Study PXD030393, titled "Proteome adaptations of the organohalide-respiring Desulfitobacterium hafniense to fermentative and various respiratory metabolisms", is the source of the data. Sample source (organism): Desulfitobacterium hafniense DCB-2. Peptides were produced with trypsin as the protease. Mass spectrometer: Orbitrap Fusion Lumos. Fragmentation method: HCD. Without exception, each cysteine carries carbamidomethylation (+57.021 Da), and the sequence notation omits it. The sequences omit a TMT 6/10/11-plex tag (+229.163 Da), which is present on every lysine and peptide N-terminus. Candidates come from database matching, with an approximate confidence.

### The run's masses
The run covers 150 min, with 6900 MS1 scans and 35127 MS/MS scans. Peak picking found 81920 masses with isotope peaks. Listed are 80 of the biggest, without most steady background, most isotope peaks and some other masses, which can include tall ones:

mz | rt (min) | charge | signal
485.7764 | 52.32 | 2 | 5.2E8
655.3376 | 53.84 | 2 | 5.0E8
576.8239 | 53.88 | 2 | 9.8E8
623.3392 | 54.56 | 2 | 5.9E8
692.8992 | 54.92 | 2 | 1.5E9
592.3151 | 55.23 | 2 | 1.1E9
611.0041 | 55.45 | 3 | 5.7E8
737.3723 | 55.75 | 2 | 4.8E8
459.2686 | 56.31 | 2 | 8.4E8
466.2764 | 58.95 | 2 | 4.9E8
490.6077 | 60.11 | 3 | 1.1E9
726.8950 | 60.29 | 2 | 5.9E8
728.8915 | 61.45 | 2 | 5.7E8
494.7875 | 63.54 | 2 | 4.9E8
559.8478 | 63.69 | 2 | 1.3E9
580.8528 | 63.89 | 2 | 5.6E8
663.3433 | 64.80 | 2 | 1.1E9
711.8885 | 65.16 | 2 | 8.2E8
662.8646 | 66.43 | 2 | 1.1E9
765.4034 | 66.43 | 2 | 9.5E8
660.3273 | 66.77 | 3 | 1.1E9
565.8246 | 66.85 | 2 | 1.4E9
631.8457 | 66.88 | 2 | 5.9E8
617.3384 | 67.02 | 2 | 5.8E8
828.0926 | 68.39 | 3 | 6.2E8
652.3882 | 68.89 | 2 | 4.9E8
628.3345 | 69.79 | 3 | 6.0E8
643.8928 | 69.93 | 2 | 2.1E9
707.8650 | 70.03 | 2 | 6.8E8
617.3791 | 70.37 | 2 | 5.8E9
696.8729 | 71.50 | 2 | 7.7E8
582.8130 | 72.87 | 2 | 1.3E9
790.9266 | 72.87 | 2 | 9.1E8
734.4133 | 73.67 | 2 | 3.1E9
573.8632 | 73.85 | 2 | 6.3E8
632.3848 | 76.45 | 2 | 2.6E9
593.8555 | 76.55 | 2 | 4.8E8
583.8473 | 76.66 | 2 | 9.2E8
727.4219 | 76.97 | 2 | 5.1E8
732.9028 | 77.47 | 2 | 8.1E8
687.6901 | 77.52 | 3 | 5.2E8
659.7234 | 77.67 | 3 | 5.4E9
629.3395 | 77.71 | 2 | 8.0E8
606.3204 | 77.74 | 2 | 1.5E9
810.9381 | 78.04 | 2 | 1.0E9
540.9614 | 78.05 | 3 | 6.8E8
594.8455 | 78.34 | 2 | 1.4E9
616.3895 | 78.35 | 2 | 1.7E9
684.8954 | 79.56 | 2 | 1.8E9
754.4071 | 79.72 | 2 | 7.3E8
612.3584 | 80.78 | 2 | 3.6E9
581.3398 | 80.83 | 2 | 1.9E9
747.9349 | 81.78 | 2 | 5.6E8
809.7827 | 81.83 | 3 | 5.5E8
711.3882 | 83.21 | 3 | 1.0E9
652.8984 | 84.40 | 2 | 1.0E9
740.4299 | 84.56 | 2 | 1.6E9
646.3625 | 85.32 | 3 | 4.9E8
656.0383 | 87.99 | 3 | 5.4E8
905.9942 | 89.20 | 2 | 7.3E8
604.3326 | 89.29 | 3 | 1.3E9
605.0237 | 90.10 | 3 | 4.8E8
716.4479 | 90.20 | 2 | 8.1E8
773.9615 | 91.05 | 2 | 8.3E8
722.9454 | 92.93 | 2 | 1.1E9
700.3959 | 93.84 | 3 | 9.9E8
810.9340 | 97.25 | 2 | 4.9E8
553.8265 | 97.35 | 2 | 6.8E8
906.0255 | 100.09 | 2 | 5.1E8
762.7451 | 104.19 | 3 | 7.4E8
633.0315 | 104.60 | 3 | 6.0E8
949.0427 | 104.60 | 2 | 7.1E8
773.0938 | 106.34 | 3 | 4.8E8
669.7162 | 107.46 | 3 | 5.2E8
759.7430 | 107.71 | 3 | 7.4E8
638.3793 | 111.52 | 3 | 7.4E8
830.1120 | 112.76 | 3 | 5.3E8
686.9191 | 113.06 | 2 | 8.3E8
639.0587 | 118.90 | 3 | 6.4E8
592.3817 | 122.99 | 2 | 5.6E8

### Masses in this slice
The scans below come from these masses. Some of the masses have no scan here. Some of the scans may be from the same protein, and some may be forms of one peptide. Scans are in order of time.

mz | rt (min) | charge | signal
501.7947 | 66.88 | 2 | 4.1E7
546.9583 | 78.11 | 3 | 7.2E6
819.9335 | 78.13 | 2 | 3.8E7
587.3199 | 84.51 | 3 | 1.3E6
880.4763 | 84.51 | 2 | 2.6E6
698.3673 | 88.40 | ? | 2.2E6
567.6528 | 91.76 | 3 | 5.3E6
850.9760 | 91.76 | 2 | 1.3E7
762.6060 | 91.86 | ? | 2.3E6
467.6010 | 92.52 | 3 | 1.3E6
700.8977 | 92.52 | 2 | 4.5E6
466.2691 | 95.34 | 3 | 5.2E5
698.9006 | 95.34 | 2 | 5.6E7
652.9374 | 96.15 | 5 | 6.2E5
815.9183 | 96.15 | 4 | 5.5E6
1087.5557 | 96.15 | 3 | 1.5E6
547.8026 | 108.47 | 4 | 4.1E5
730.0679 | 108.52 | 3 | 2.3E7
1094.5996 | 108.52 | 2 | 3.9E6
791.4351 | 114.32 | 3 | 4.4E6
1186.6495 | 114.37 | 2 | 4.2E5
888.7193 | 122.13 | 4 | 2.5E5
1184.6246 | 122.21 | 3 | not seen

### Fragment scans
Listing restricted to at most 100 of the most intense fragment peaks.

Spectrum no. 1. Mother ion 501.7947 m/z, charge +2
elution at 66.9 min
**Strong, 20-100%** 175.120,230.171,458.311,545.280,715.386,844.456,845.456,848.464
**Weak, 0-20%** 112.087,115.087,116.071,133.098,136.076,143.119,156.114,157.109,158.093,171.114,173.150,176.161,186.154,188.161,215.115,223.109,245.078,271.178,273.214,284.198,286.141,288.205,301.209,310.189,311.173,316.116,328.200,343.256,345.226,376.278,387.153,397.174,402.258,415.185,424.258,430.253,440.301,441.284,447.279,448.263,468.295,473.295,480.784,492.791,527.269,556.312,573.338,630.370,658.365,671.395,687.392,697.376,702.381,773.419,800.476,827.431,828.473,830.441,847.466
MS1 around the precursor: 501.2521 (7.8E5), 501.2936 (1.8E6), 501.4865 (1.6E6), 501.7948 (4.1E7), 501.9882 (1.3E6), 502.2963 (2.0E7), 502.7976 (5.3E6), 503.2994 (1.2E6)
Peak labels: y1 = 175.120; y2 = 288.205; y3 = 345.226; y4 = 458.311; y5 = 573.338; y6 = 702.381; b1 = 301.209; b2 = 430.253; b3 = 545.280; b4 = 658.365; b5 = 715.386; b6 = 828.473; y1-H2O = 157.109; y1-NH3 = 158.093; y2-NH3 = 271.178; y3-NH3 = 328.200; y4-H2O = 440.301; y4-NH3 = 441.284; y5-NH3 = 556.312; b3-H2O = 527.269; b5-H2O = 697.376; a1 = 273.214; a2 = 402.258; a4 = 630.370; a5 = 687.392; a6 = 800.476; prec-H2O++ = 492.791; int LG-CO = 143.119; int LG = 171.114; int ED = 245.078; int LGI = 284.198; int DLG = 286.141; int EDLG = 415.185; Imm-R-NH3 = 112.087; tag ion = 230.171
Proposed peptide: AEDLGIR
Estimated probability: 95%
Close rivals: AEDLGLR - 5%
Source protein: Transcriptional regulator, CarD family (Dhaf_3201, B8G1G8)

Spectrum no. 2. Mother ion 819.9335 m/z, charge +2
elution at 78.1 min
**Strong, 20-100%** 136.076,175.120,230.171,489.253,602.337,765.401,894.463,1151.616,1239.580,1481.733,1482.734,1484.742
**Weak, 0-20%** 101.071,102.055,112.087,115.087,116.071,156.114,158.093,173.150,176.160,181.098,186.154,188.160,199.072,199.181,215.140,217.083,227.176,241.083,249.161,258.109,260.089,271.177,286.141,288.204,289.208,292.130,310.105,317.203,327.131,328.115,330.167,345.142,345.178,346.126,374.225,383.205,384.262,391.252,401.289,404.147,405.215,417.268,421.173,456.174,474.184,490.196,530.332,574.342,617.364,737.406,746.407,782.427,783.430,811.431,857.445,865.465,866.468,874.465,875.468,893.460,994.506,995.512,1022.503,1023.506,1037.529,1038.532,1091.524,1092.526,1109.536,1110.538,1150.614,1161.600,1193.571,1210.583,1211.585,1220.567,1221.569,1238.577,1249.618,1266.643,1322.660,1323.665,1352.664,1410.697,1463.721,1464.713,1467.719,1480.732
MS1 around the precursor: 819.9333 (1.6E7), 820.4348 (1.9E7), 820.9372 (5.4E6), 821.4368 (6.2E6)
Peak labels: y1 = 175.120; y2 = 288.204; y3 = 401.289; y4 = 530.332; y5 = 617.364; y6 = 746.407; y7 = 874.465; y8 = 1037.529; y9 = 1150.614; y11 = 1322.660; b1 = 317.203; b2 = 374.225; b3 = 489.253; b4 = 602.337; b5 = 765.401; b6 = 893.460; b7 = 1022.503; b8 = 1109.536; b9 = 1238.577; y1-NH3 = 158.093; y2-NH3 = 271.177; y3-NH3 = 384.262; y7-NH3 = 857.445; b8-H2O = 1091.524; b9-H2O = 1220.567; a1 = 289.208; a4 = 574.342; a5 = 737.406; a6 = 865.465; a7 = 994.506; a9 = 1210.583; int ES-H2O = 199.072; int II-CO = 199.181; int ES = 217.083; int II = 227.176; int QE = 258.109; int GDI = 286.141; int YQ = 292.130; int QES-H2O = 327.131; int ESE-H2O = 328.115; int SEI = 330.167; int QES = 345.142; int ESE = 346.126; int IYQ = 405.215; int YQE = 421.173; int QESE = 474.184; Imm-Q = 101.071; Imm-E = 102.055; Imm-R-NH3 = 112.087; Imm-Y = 136.076; tag ion = 230.171; b6 13C = 894.463
Proposed peptide: SGDIYQESEIIR
Estimated probability: 99%
Source protein: Transcriptional regulator, CarD family (Dhaf_3201, B8G1G8)

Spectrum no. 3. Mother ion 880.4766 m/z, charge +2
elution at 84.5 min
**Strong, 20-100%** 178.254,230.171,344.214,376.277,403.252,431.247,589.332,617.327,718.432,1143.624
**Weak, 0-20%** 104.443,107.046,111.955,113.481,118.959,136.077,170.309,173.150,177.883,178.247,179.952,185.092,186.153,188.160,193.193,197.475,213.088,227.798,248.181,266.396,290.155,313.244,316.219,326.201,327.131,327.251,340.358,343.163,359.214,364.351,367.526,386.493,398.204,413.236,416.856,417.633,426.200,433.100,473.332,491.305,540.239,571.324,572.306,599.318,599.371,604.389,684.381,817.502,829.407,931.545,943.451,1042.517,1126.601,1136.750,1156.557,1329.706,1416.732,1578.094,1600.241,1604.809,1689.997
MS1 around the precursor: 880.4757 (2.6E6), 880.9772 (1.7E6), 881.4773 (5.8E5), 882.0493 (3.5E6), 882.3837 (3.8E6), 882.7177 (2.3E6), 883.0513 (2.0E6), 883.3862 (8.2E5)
Peak labels: y1 = 376.277; y2 = 491.305; y3 = 604.389; y4 = 718.432; y5 = 817.502; y6 = 931.545; y8 = 1143.624; y9 = 1329.706; y10 = 1416.732; b1 = 344.214; b2 = 431.247; b3 = 617.327; b5 = 829.407; b6 = 943.451; b7 = 1042.517; b8 = 1156.557; y8-NH3 = 1126.601; b2-H2O = 413.236; b3-H2O = 599.318; a1 = 316.219; a2 = 403.252; a3 = 589.332; int PD-CO = 185.092; int PD = 213.088; int PDN = 327.131; int NLD = 343.163; int PDNV = 426.200; tag ion = 230.171
Proposed peptide: NSWPDNVNLDK
Estimated probability: 99%
Source protein: Catalase-peroxidase (katG, Q24YU1)

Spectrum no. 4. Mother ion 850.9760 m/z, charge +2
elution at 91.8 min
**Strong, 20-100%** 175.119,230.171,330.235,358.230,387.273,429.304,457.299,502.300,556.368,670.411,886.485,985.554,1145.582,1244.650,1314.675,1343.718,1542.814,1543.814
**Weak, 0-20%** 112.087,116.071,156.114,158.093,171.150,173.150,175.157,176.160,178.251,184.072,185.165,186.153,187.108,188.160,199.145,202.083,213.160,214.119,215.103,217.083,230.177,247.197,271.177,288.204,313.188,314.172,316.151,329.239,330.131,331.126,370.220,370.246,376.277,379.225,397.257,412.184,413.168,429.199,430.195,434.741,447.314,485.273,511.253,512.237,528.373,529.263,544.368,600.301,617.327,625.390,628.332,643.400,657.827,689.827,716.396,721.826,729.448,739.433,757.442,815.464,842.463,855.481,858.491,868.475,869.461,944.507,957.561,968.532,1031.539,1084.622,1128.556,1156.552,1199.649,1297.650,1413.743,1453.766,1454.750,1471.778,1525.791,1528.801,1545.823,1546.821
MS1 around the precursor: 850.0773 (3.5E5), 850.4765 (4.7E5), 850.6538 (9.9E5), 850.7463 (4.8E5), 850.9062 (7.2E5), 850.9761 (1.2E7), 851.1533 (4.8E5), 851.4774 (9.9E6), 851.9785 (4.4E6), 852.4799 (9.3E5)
Peak labels: y1 = 175.119; y2 = 288.204; y3 = 387.273; y4 = 502.300; y5 = 617.327; y6 = 716.396; y7 = 815.464; y8 = 944.507; y9 = 1031.539; y10 = 1145.582; y11 = 1244.650; y12 = 1343.718; b1 = 358.230; b2 = 457.299; b3 = 556.368; b4 = 670.411; b5 = 757.442; b6 = 886.485; b7 = 985.554; b8 = 1084.622; b9 = 1199.649; b10 = 1314.675; b11 = 1413.743; y1-NH3 = 158.093; y2-NH3 = 271.177; y3-NH3 = 370.246; y4-NH3 = 485.273; y5-NH3 = 600.301; y10-NH3 = 1128.556; b5-H2O = 739.433; b6-H2O = 868.475; b6-NH3 = 869.461; b7-NH3 = 968.532; b10-NH3 = 1297.650; a1 = 330.235; a2 = 429.304; a3 = 528.373; a5 = 729.448; a6 = 858.491; a7 = 957.561; prec-NH3++ = 842.463; int VV-CO = 171.150; int NS-H2O = 184.072; int VL-CO = 185.165; int VD-CO = 187.108; int VV = 199.145; int NS = 202.083; int VL = 213.160; int VN = 214.119; int VD = 215.103; int SE = 217.083; int VVN = 313.188; int VVD = 314.172; int SEV = 316.151; int VDD = 330.131; int NSE = 331.126; int VVDD = 429.199; int VNSE = 430.195; Imm-R-NH3 = 112.087; tag ion = 230.171
Proposed peptide: QVVNSEVVDDVLR
Estimated probability: 99%
Source protein: Transcriptional regulator, CarD family (Dhaf_3201, B8G1G8)

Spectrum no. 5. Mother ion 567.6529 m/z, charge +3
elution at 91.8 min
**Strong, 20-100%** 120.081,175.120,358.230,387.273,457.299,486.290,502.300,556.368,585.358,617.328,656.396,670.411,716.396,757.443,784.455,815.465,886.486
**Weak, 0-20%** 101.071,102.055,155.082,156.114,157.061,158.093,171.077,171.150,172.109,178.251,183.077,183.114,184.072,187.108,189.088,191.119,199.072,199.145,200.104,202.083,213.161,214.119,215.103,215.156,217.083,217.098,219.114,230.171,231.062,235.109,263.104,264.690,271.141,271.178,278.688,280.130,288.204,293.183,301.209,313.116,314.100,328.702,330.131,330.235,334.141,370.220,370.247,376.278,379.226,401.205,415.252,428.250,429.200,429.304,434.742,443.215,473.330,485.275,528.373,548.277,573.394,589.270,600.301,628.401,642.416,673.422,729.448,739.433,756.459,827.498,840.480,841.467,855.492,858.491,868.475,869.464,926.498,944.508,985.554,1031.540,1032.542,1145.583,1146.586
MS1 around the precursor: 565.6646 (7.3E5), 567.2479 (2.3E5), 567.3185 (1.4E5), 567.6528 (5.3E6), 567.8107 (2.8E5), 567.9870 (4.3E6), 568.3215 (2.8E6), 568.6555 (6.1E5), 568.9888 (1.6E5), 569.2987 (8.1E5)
Same neutral mass as scan 4, at another charge and at about the same time. The peaks in common include that scan's y3, y4, y5, y6, y7, y8, y9 and y10.
Peak labels: y1 = 175.120; y2 = 288.204; y3 = 387.273; y4 = 502.300; y5 = 617.328; y6 = 716.396; y7 = 815.465; y8 = 944.508; y9 = 1031.540; y10 = 1145.583; b1 = 358.230; b2 = 457.299; b3 = 556.368; b4 = 670.411; b5 = 757.443; b6 = 886.486; b7 = 985.554; y1-NH3 = 158.093; y2-NH3 = 271.178; y3-NH3 = 370.247; y4-NH3 = 485.275; y5-NH3 = 600.301; y8-H2O = 926.498; b5-H2O = 739.433; b6-H2O = 868.475; b6-NH3 = 869.464; a1 = 330.235; a2 = 429.304; a3 = 528.373; a4 = 642.416; a5 = 729.448; a6 = 858.491; int VV-CO = 171.150; int NS-H2O = 184.072; int VD-CO = 187.108; int SE-CO = 189.088; int SE-H2O = 199.072; int VV = 199.145; int NS = 202.083; int VL = 213.161; int VN = 214.119; int VD = 215.103; int SE = 217.083; int DD = 231.062; int VDD = 330.131; int VVDD = 429.200; int EVVD = 443.215; Imm-Q = 101.071; Imm-E = 102.055; tag ion = 230.171; y9 13C = 1032.542; y10 13C = 1146.586
Proposed peptide: QVVNSEVVDDVLR
Estimated probability: 99%
Source protein: Transcriptional regulator, CarD family (Dhaf_3201, B8G1G8)

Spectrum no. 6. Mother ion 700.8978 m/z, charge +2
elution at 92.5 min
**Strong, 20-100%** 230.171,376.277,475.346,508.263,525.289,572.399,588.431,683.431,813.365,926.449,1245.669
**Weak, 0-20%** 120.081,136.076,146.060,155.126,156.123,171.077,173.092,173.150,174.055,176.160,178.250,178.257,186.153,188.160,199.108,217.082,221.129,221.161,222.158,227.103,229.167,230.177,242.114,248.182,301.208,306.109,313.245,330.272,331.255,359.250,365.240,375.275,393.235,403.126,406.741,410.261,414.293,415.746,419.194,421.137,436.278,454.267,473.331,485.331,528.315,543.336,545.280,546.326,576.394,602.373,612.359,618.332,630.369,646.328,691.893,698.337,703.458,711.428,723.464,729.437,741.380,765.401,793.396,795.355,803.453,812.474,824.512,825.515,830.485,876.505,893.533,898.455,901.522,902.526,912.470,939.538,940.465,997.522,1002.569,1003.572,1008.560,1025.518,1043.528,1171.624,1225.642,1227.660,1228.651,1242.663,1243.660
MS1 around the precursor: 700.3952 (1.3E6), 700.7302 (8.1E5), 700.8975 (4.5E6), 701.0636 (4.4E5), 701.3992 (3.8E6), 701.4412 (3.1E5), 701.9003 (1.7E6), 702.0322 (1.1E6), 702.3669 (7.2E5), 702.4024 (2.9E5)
Peak labels: y1 = 376.277; y2 = 475.346; y3 = 588.431; y4 = 703.458; y5 = 893.533; y6 = 1008.560; b1 = 393.235; b2 = 508.263; b3 = 698.337; b4 = 813.365; b5 = 926.449; b6 = 1025.518; y1-NH3 = 359.250; y5-NH3 = 876.505; b4-H2O = 795.355; a1 = 365.240; a5 = 898.455; a6 = 997.522; prec-H2O++ = 691.893; int DW(kyn) = 306.109; int W(kyn)DL = 419.194; int DW(kyn)D = 421.137; Imm-Y = 136.076; tag ion = 230.171
Proposed peptide: YDW(kyn)DLVK
Estimated probability: 90%
Source protein: Catalase-peroxidase (katG, Q24YU1)

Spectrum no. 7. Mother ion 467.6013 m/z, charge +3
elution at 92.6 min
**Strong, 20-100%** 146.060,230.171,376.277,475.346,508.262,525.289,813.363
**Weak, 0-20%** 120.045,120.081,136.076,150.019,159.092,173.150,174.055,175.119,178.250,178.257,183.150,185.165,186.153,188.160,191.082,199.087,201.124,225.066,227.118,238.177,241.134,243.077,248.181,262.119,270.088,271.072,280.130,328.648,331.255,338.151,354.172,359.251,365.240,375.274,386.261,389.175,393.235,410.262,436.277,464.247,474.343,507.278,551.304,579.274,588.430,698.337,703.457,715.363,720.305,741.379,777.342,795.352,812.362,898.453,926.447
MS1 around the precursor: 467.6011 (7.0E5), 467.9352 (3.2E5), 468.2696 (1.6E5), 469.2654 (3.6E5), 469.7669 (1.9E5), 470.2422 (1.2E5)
Same neutral mass as scan 6, in a different charge state and at about the same time. Recurring here: that scan's b2, b3, b4, b5, y1, y2, y3 and y4.
Peak labels: y1 = 376.277; y2 = 475.346; y2++ = 238.177; y3 = 588.430; y4 = 703.457; b1 = 393.235; b2 = 508.262; b3 = 698.337; b4 = 813.363; b5 = 926.447; y1-NH3 = 359.251; b4-H2O = 795.352; a1 = 365.240; a5 = 898.453; Imm-Y = 136.076; Imm-W = 159.092; tag ion = 230.171
Proposed peptide: YDW(kyn)DLVK
Estimated probability: 90%
Source protein: Catalase-peroxidase (katG, Q24YU1)

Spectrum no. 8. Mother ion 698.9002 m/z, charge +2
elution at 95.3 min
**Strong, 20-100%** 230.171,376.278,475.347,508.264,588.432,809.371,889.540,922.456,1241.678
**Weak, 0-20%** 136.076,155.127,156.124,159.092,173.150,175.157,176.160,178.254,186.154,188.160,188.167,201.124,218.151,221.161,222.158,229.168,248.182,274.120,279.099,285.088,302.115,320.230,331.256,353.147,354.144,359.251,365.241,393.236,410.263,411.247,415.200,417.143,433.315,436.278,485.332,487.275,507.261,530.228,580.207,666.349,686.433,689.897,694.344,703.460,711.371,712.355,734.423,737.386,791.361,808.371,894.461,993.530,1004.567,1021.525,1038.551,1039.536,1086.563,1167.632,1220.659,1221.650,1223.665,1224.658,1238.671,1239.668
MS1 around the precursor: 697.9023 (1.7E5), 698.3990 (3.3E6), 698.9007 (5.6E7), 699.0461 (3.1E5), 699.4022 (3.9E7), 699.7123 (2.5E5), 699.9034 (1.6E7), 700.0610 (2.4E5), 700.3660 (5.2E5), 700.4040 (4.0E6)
Against scan 6, this peptide measures about 4.00 Da lighter. Recurring here: that scan's b1, b2, y1, y2, y3 and y4. Shifted by that mass: scan 6's b3 to 694.344, b4 to 809.371, b5 to 922.456, b6 to 1021.525, y5 to 889.540.
Peak labels: y1 = 376.278; y2 = 475.347; y3 = 588.432; y4 = 703.460; y5 = 889.540; y6 = 1004.567; b1 = 393.236; b2 = 508.264; b3 = 694.344; b4 = 809.371; b5 = 922.456; b6 = 1021.525; y1-NH3 = 359.251; y4-NH3 = 686.433; b4-H2O = 791.361; a1 = 365.241; a3 = 666.349; a5 = 894.461; a6 = 993.530; prec-H2O++ = 689.897; int DW-CO = 274.120; int DW = 302.115; int WDL = 415.200; int DWD = 417.143; int DWDL = 530.228; Imm-Y = 136.076; Imm-W = 159.092; tag ion = 230.171
Proposed peptide: YDWDLVK
Estimated probability: 99%
Source protein: Catalase-peroxidase (katG, Q24YU1)

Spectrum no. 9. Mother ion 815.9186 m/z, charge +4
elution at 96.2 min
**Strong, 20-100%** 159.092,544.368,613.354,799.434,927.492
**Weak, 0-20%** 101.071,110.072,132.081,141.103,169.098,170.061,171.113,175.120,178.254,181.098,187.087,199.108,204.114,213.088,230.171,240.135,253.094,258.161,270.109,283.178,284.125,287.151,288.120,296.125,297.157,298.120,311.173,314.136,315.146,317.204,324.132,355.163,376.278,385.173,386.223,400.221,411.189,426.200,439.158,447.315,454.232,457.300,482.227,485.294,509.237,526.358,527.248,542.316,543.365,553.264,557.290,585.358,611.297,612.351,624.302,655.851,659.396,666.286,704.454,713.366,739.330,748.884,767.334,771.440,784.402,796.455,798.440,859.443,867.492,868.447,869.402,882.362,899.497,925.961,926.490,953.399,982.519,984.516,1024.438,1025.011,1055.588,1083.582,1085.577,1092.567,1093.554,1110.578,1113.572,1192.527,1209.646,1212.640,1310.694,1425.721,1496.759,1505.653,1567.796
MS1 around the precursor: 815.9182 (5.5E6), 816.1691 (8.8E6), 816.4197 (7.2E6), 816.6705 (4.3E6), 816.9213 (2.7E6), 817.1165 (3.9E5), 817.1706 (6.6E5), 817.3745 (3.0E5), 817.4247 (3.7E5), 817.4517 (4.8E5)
Peak labels: y1 = 376.278; y2 = 447.315; y3 = 544.368; y4 = 659.396; y5 = 796.455; y6 = 867.492; y7 = 982.519; y8 = 1110.578; y9 = 1209.646; y10 = 1310.694; y10++ = 655.851; y11 = 1425.721; y11++ = 713.366; y12 = 1496.759; y12++ = 748.884; y13 = 1567.796; y13++ = 784.402; y15++ = 868.447; y16++ = 925.961; y18++ = 1025.011; b1 = 317.204; b3 = 485.294; b4 = 542.316; b5 = 613.354; b6 = 799.434; b7 = 927.492; b8 = 1113.572; b9 = 1212.640; y3-H2O = 526.358; y8-H2O = 1092.567; y8-NH3 = 1093.554; y15-H2O++ = 859.443; a3 = 457.300; a5 = 585.358; a6 = 771.440; a7 = 899.497; a8 = 1085.577; int PA-CO = 141.103; int PA = 169.098; int PT-CO = 171.113; int PT-H2O = 181.098; int PT = 199.108; int DP = 213.088; int PAA = 240.135; int HD = 253.094; int ADT-H2O = 270.109; int DPA = 284.125; int WQ-CO = 287.151; int ADT = 288.120; int PTD-H2O = 296.125; int PAGA = 297.157; int PAAA = 311.173; int PTD = 314.136; int WQ = 315.146; int DAH = 324.132; int DPAA = 355.163; int TDPA = 385.173; int PTDP = 411.189; int PAAAD = 426.200; int DAHD = 439.158; int PTDPA = 482.227; int PAAADT = 527.248; int PTDPAA = 553.264; int PAGAWQ = 611.297; Imm-Q = 101.071; Imm-H = 110.072; Imm-W = 159.092; tag ion = 230.171
Proposed peptide: SPAGAWQWVPTDPAAADTVQDAHDPAK
Estimated probability: 99%
Source protein: Catalase-peroxidase (katG, Q24YU1)

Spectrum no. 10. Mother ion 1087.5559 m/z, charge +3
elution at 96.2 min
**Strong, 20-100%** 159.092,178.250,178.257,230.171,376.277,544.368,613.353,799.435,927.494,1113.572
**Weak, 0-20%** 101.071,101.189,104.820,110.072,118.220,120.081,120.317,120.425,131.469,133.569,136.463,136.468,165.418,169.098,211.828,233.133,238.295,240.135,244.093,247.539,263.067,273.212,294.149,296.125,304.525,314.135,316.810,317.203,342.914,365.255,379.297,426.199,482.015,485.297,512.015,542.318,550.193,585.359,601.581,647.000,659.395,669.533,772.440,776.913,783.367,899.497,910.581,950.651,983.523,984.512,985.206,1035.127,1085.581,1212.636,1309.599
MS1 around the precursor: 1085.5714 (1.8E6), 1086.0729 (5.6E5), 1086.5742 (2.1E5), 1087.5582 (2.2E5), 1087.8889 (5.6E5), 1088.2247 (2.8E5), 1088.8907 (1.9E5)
The same neutral mass as scan 9, at another charge and at about the same time. Recurring here: scan 9's b5, b6, b7, b8, b9, y1, y3 and y4.
Peak labels: y1 = 376.277; y3 = 544.368; y4 = 659.395; b1 = 317.203; b3 = 485.297; b4 = 542.318; b5 = 613.353; b6 = 799.435; b7 = 927.494; b8 = 1113.572; b9 = 1212.636; a5 = 585.359; a7 = 899.497; a8 = 1085.581; int PAA = 240.135; int PTD-H2O = 296.125; int PTD = 314.135; int PAAAD = 426.199; Imm-Q = 101.071; Imm-H = 110.072; Imm-W = 159.092; tag ion = 230.171
Proposed peptide: SPAGAWQWVPTDPAAADTVQDAHDPAK
Estimated probability: 90%
Source protein: Catalase-peroxidase (katG, Q24YU1)

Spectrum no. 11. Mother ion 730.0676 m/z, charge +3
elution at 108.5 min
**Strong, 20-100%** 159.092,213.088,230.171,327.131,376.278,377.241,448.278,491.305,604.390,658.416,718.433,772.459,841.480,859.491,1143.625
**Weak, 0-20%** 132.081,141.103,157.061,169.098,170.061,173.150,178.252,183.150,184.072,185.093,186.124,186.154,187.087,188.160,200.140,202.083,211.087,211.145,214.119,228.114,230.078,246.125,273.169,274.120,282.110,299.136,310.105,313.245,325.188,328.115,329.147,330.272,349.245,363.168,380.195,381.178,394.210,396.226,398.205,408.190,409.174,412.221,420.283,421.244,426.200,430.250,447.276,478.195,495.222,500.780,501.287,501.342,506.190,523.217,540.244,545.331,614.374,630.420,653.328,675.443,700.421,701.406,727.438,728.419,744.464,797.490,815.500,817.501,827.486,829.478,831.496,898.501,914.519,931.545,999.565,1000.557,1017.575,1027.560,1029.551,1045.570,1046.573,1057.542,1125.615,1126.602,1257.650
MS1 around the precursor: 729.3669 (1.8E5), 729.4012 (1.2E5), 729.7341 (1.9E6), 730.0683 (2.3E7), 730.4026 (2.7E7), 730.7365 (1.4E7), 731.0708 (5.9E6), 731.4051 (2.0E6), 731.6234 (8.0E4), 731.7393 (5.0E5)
Compared with scan 3, this peptide measures about 428.24 Da heavier. The peaks in common include scan 3's y1, y2, y3, y4, y5, y6 and y8. Moved by the same mass: scan 3's b1 to 772.459 (b5 here), b2 to 859.491 (b6 here), b3 to 1045.570 (b7 here), b5 to 1257.650 (b9 here).
Peak labels: y1 = 376.278; y2 = 491.305; y3 = 604.390; y4 = 718.433; y5 = 817.501; y6 = 931.545; y7 = 1046.573; y8 = 1143.625; b1 = 377.241; b2 = 448.278; b3 = 545.331; b4 = 658.416; b5 = 772.459; b6 = 859.491; b7 = 1045.570; b9 = 1257.650; y4-H2O = 700.421; y4-NH3 = 701.406; y6-NH3 = 914.519; y7-NH3 = 1029.551; y8-NH3 = 1126.602; b6-H2O = 841.480; b7-H2O = 1027.560; a1 = 349.245; a2 = 420.283; a4 = 630.420; a5 = 744.464; a6 = 831.496; a7 = 1017.575; int AP-CO = 141.103; int AP = 169.098; int PL-CO = 183.150; int NS-H2O = 184.072; int PD-CO = 185.093; int NV-CO = 186.124; int NS = 202.083; int PL = 211.145; int PD = 213.088; int NV = 214.119; int DN = 230.078; int SW-CO = 246.125; int SW = 274.120; int PLN = 325.188; int PDN = 327.131; int DNV = 329.147; int APLN = 396.226; int PLNS = 412.221; int PDNV = 426.200; int PDNVN = 540.244; int PDNVNL = 653.328; Imm-W = 159.092; tag ion = 230.171
Proposed peptide: FAPLNSWPDNVNLDK
Estimated probability: 99%
Source protein: Catalase-peroxidase (katG, Q24YU1)

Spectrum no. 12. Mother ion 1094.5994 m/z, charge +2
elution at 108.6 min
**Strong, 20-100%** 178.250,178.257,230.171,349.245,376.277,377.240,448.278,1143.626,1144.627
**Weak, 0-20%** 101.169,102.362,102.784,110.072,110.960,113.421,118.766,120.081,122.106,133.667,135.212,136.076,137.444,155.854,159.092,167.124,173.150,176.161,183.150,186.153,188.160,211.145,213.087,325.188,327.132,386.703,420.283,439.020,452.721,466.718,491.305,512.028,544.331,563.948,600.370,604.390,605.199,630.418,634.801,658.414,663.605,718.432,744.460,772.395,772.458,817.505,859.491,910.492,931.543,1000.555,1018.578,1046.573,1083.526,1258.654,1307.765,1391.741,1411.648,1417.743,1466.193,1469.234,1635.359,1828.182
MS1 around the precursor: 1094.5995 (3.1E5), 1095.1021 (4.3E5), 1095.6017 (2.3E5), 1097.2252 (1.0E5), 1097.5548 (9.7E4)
The same neutral mass as scan 11, at another charge and at about the same time. The peaks in common include scan 11's y1, y2, y3, y4, y5, y6, y7 and y8.
Peak labels: y1 = 376.277; y2 = 491.305; y3 = 604.390; y4 = 718.432; y5 = 817.505; y6 = 931.543; y7 = 1046.573; y8 = 1143.626; b1 = 377.240; b2 = 448.278; b4 = 658.414; b5 = 772.458; b6 = 859.491; a1 = 349.245; a2 = 420.283; a4 = 630.418; a5 = 744.460; int PL-CO = 183.150; int PL = 211.145; int PD = 213.087; int PLN = 325.188; int PDN = 327.132; Imm-F = 120.081; Imm-W = 159.092; tag ion = 230.171; y8 13C = 1144.627
Proposed peptide: FAPLNSWPDNVNLDK
Estimated probability: 99%
Source protein: Catalase-peroxidase (katG, Q24YU1)

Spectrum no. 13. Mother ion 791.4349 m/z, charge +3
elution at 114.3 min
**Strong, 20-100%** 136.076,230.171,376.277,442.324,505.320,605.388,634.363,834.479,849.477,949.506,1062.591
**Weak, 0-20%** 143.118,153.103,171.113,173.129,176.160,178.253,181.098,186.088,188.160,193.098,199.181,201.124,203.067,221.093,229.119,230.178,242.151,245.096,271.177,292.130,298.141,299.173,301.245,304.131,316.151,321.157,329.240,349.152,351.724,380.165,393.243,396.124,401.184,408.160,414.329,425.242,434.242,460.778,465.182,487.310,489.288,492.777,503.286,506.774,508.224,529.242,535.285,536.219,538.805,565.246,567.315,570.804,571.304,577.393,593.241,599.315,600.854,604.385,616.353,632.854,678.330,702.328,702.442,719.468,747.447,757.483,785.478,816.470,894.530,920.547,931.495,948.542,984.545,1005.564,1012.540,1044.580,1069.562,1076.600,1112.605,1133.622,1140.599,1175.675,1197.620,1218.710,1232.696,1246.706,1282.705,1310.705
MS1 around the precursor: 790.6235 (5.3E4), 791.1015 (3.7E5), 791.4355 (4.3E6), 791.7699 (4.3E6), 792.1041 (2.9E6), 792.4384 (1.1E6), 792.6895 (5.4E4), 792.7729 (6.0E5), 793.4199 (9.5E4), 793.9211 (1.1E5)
Peak labels: y1 = 376.277; y2 = 505.320; y3 = 634.363; y4 = 747.447; y5 = 834.479; y6 = 949.506; y7 = 1062.591; y8 = 1175.675; y9 = 1232.696; b1 = 329.240; b2 = 442.324; b3 = 605.388; b4 = 702.442; b5 = 849.477; b6 = 1012.540; b7 = 1069.562; b8 = 1140.599; b9 = 1197.620; b10 = 1310.705; y2-H2O = 487.310; y3-H2O = 616.353; y5-H2O = 816.470; y6-H2O = 931.495; y7-H2O = 1044.580; b5-CH4SO = 785.478; b6-CH4SO = 948.542; b7-CH4SO = 1005.564; b8-CH4SO = 1076.600; b9-CH4SO = 1133.622; b10-CH4SO = 1246.706; a1 = 301.245; a2 = 414.329; a3 = 577.393; a6 = 984.545; a8 = 1112.605; a10 = 1282.705; int GI-CO = 143.118; int GI = 171.113; int SI-CO = 173.129; int GAG = 186.088; int YG-CO = 193.098; int SI = 201.124; int DS = 203.067; int YG = 221.093; int ID = 229.119; int AGI = 242.151; int PM(ox) = 245.096; int YGA = 292.130; int IDS-H2O = 298.141; int GAGI = 299.173; int IDS = 316.151; int YGAG = 349.152; int YPM(ox) = 408.160; int PM(ox)YG = 465.182; int PM(ox)YGA = 536.219; int PM(ox)YGAG = 593.241; Imm-Y = 136.076; tag ion = 230.171
Proposed peptide: VLYPM(ox)YGAGIIDSIEEK
Estimated probability: 99%
Source protein: Transcriptional regulator, CarD family (Dhaf_3201, B8G1G8)

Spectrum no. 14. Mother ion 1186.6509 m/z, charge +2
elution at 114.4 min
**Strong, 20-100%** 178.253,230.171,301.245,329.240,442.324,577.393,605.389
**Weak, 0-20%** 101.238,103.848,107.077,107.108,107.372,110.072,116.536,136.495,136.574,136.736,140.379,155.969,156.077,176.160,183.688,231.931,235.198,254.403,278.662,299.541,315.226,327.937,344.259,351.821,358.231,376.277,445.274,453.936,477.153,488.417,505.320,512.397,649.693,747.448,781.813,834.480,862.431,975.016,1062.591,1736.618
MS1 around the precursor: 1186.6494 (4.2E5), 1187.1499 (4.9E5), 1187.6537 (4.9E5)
The same neutral mass as scan 13, at another charge and at about the same time. The peaks in common include scan 13's b1, b2, b3, y1, y2, y4, y5 and y7.
Peak labels: y1 = 376.277; y2 = 505.320; y4 = 747.448; y5 = 834.480; y7 = 1062.591; b1 = 329.240; b2 = 442.324; b3 = 605.389; a1 = 301.245; a3 = 577.393; tag ion = 230.171
Proposed peptide: VLYPM(ox)YGAGIIDSIEEK
Estimated probability: 99%
Source protein: Transcriptional regulator, CarD family (Dhaf_3201, B8G1G8)

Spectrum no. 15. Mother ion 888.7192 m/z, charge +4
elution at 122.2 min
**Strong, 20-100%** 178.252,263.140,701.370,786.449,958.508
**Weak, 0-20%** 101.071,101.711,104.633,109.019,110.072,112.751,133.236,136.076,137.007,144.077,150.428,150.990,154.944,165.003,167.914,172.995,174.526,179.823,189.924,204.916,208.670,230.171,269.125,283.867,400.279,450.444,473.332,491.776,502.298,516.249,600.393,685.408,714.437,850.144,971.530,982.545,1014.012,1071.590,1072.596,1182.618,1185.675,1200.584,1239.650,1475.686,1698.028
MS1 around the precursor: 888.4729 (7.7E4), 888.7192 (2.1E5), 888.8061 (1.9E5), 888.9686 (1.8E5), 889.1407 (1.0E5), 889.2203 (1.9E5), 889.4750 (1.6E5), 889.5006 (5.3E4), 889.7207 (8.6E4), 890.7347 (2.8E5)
Peak labels: y8 = 786.449; y10 = 971.530; y12 = 1182.618; y13 = 1239.650; b4 = 701.370; b7 = 982.545; int GPN = 269.125; Imm-Q = 101.071; Imm-Y = 136.076; tag ion = 230.171
Proposed peptide: DLENPLAAVQM(ox)GLIYVNPEGPNGQPSVLASGR
Estimated probability: 60%
Close rivals: something else - 40%
Source protein: Catalase-peroxidase (katG, Q24YU1), if the peptide is right

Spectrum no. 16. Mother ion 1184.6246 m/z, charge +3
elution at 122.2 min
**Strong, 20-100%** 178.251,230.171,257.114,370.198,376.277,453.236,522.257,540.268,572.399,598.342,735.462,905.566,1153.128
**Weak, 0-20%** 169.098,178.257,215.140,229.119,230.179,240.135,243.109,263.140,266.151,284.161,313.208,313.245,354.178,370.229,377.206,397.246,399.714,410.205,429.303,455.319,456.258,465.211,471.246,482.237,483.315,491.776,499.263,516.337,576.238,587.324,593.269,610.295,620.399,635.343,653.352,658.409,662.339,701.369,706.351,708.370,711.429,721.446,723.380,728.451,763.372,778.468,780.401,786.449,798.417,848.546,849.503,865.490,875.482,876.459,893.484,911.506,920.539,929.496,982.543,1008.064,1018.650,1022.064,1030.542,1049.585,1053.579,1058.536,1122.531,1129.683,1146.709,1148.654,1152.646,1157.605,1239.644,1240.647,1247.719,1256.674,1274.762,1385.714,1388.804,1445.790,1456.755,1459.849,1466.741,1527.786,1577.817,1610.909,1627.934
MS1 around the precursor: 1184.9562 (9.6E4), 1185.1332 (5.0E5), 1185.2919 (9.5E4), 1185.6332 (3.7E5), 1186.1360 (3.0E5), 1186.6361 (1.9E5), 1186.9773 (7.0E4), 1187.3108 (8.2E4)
Peak labels: y8 = 786.449; y13 = 1239.644; b3 = 587.324; b4 = 701.369; b5 = 798.417; b6 = 911.506; b7 = 982.543; b8 = 1053.579; b9 = 1152.646; b12-H2O = 1466.741; tag ion = 230.171; y13 13C = 1240.647
Proposed peptide: DLENPLAAVQM(ox)GLIYVNPEGPNGQPSVLASGR
Estimated probability: 90%
Source protein: Catalase-peroxidase (katG, Q24YU1)

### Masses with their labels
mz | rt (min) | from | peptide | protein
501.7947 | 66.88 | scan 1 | AEDLGIR | Transcriptional regulator, CarD family (B8G1G8)
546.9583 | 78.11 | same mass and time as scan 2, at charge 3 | SGDIYQESEIIR | Transcriptional regulator, CarD family (B8G1G8)
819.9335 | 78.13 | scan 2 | SGDIYQESEIIR | Transcriptional regulator, CarD family (B8G1G8)
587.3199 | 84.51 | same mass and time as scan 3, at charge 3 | NSWPDNVNLDK | katG
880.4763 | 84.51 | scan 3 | NSWPDNVNLDK | katG
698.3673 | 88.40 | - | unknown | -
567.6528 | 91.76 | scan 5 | QVVNSEVVDDVLR | Transcriptional regulator, CarD family (B8G1G8)
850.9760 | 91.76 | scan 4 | QVVNSEVVDDVLR | Transcriptional regulator, CarD family (B8G1G8)
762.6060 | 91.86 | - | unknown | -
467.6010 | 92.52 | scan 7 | YDW(kyn)DLVK | katG
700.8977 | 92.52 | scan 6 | YDW(kyn)DLVK | katG
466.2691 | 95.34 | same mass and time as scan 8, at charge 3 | YDWDLVK | katG
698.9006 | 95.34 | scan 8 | YDWDLVK | katG
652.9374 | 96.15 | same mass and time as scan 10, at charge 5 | SPAGAWQWVPTDPAAADTVQDAHDPAK | katG
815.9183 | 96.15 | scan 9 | SPAGAWQWVPTDPAAADTVQDAHDPAK | katG
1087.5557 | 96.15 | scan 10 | SPAGAWQWVPTDPAAADTVQDAHDPAK | katG
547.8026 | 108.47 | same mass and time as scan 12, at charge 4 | FAPLNSWPDNVNLDK | katG
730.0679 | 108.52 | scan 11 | FAPLNSWPDNVNLDK | katG
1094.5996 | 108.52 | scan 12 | FAPLNSWPDNVNLDK | katG
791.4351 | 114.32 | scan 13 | VLYPM(ox)YGAGIIDSIEEK | Transcriptional regulator, CarD family (B8G1G8)
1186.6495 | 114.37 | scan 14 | VLYPM(ox)YGAGIIDSIEEK | Transcriptional regulator, CarD family (B8G1G8)
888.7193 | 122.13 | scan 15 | DLENPLAAVQM(ox)GLIYVNPEGPNGQPSVLASGR (uncertain) | katG, if the peptide is right
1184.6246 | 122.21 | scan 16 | DLENPLAAVQM(ox)GLIYVNPEGPNGQPSVLASGR | katG

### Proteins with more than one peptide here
- Scans 1, 2, 4, 5, 13 and 14: 4 peptides of Transcriptional regulator, CarD family (Dhaf_3201, B8G1G8). These scans cover residues 8-24, 52-71 and 100-111 of its 174 residues.
- Scans 3, 6, 7, 8, 9, 10, 11, 12 and 16: 5 peptides of Catalase-peroxidase (katG, Q24YU1). These scans cover residues 117-131, 204-235 and 328-361 of its 730 residues. Scan 15 may belong here too.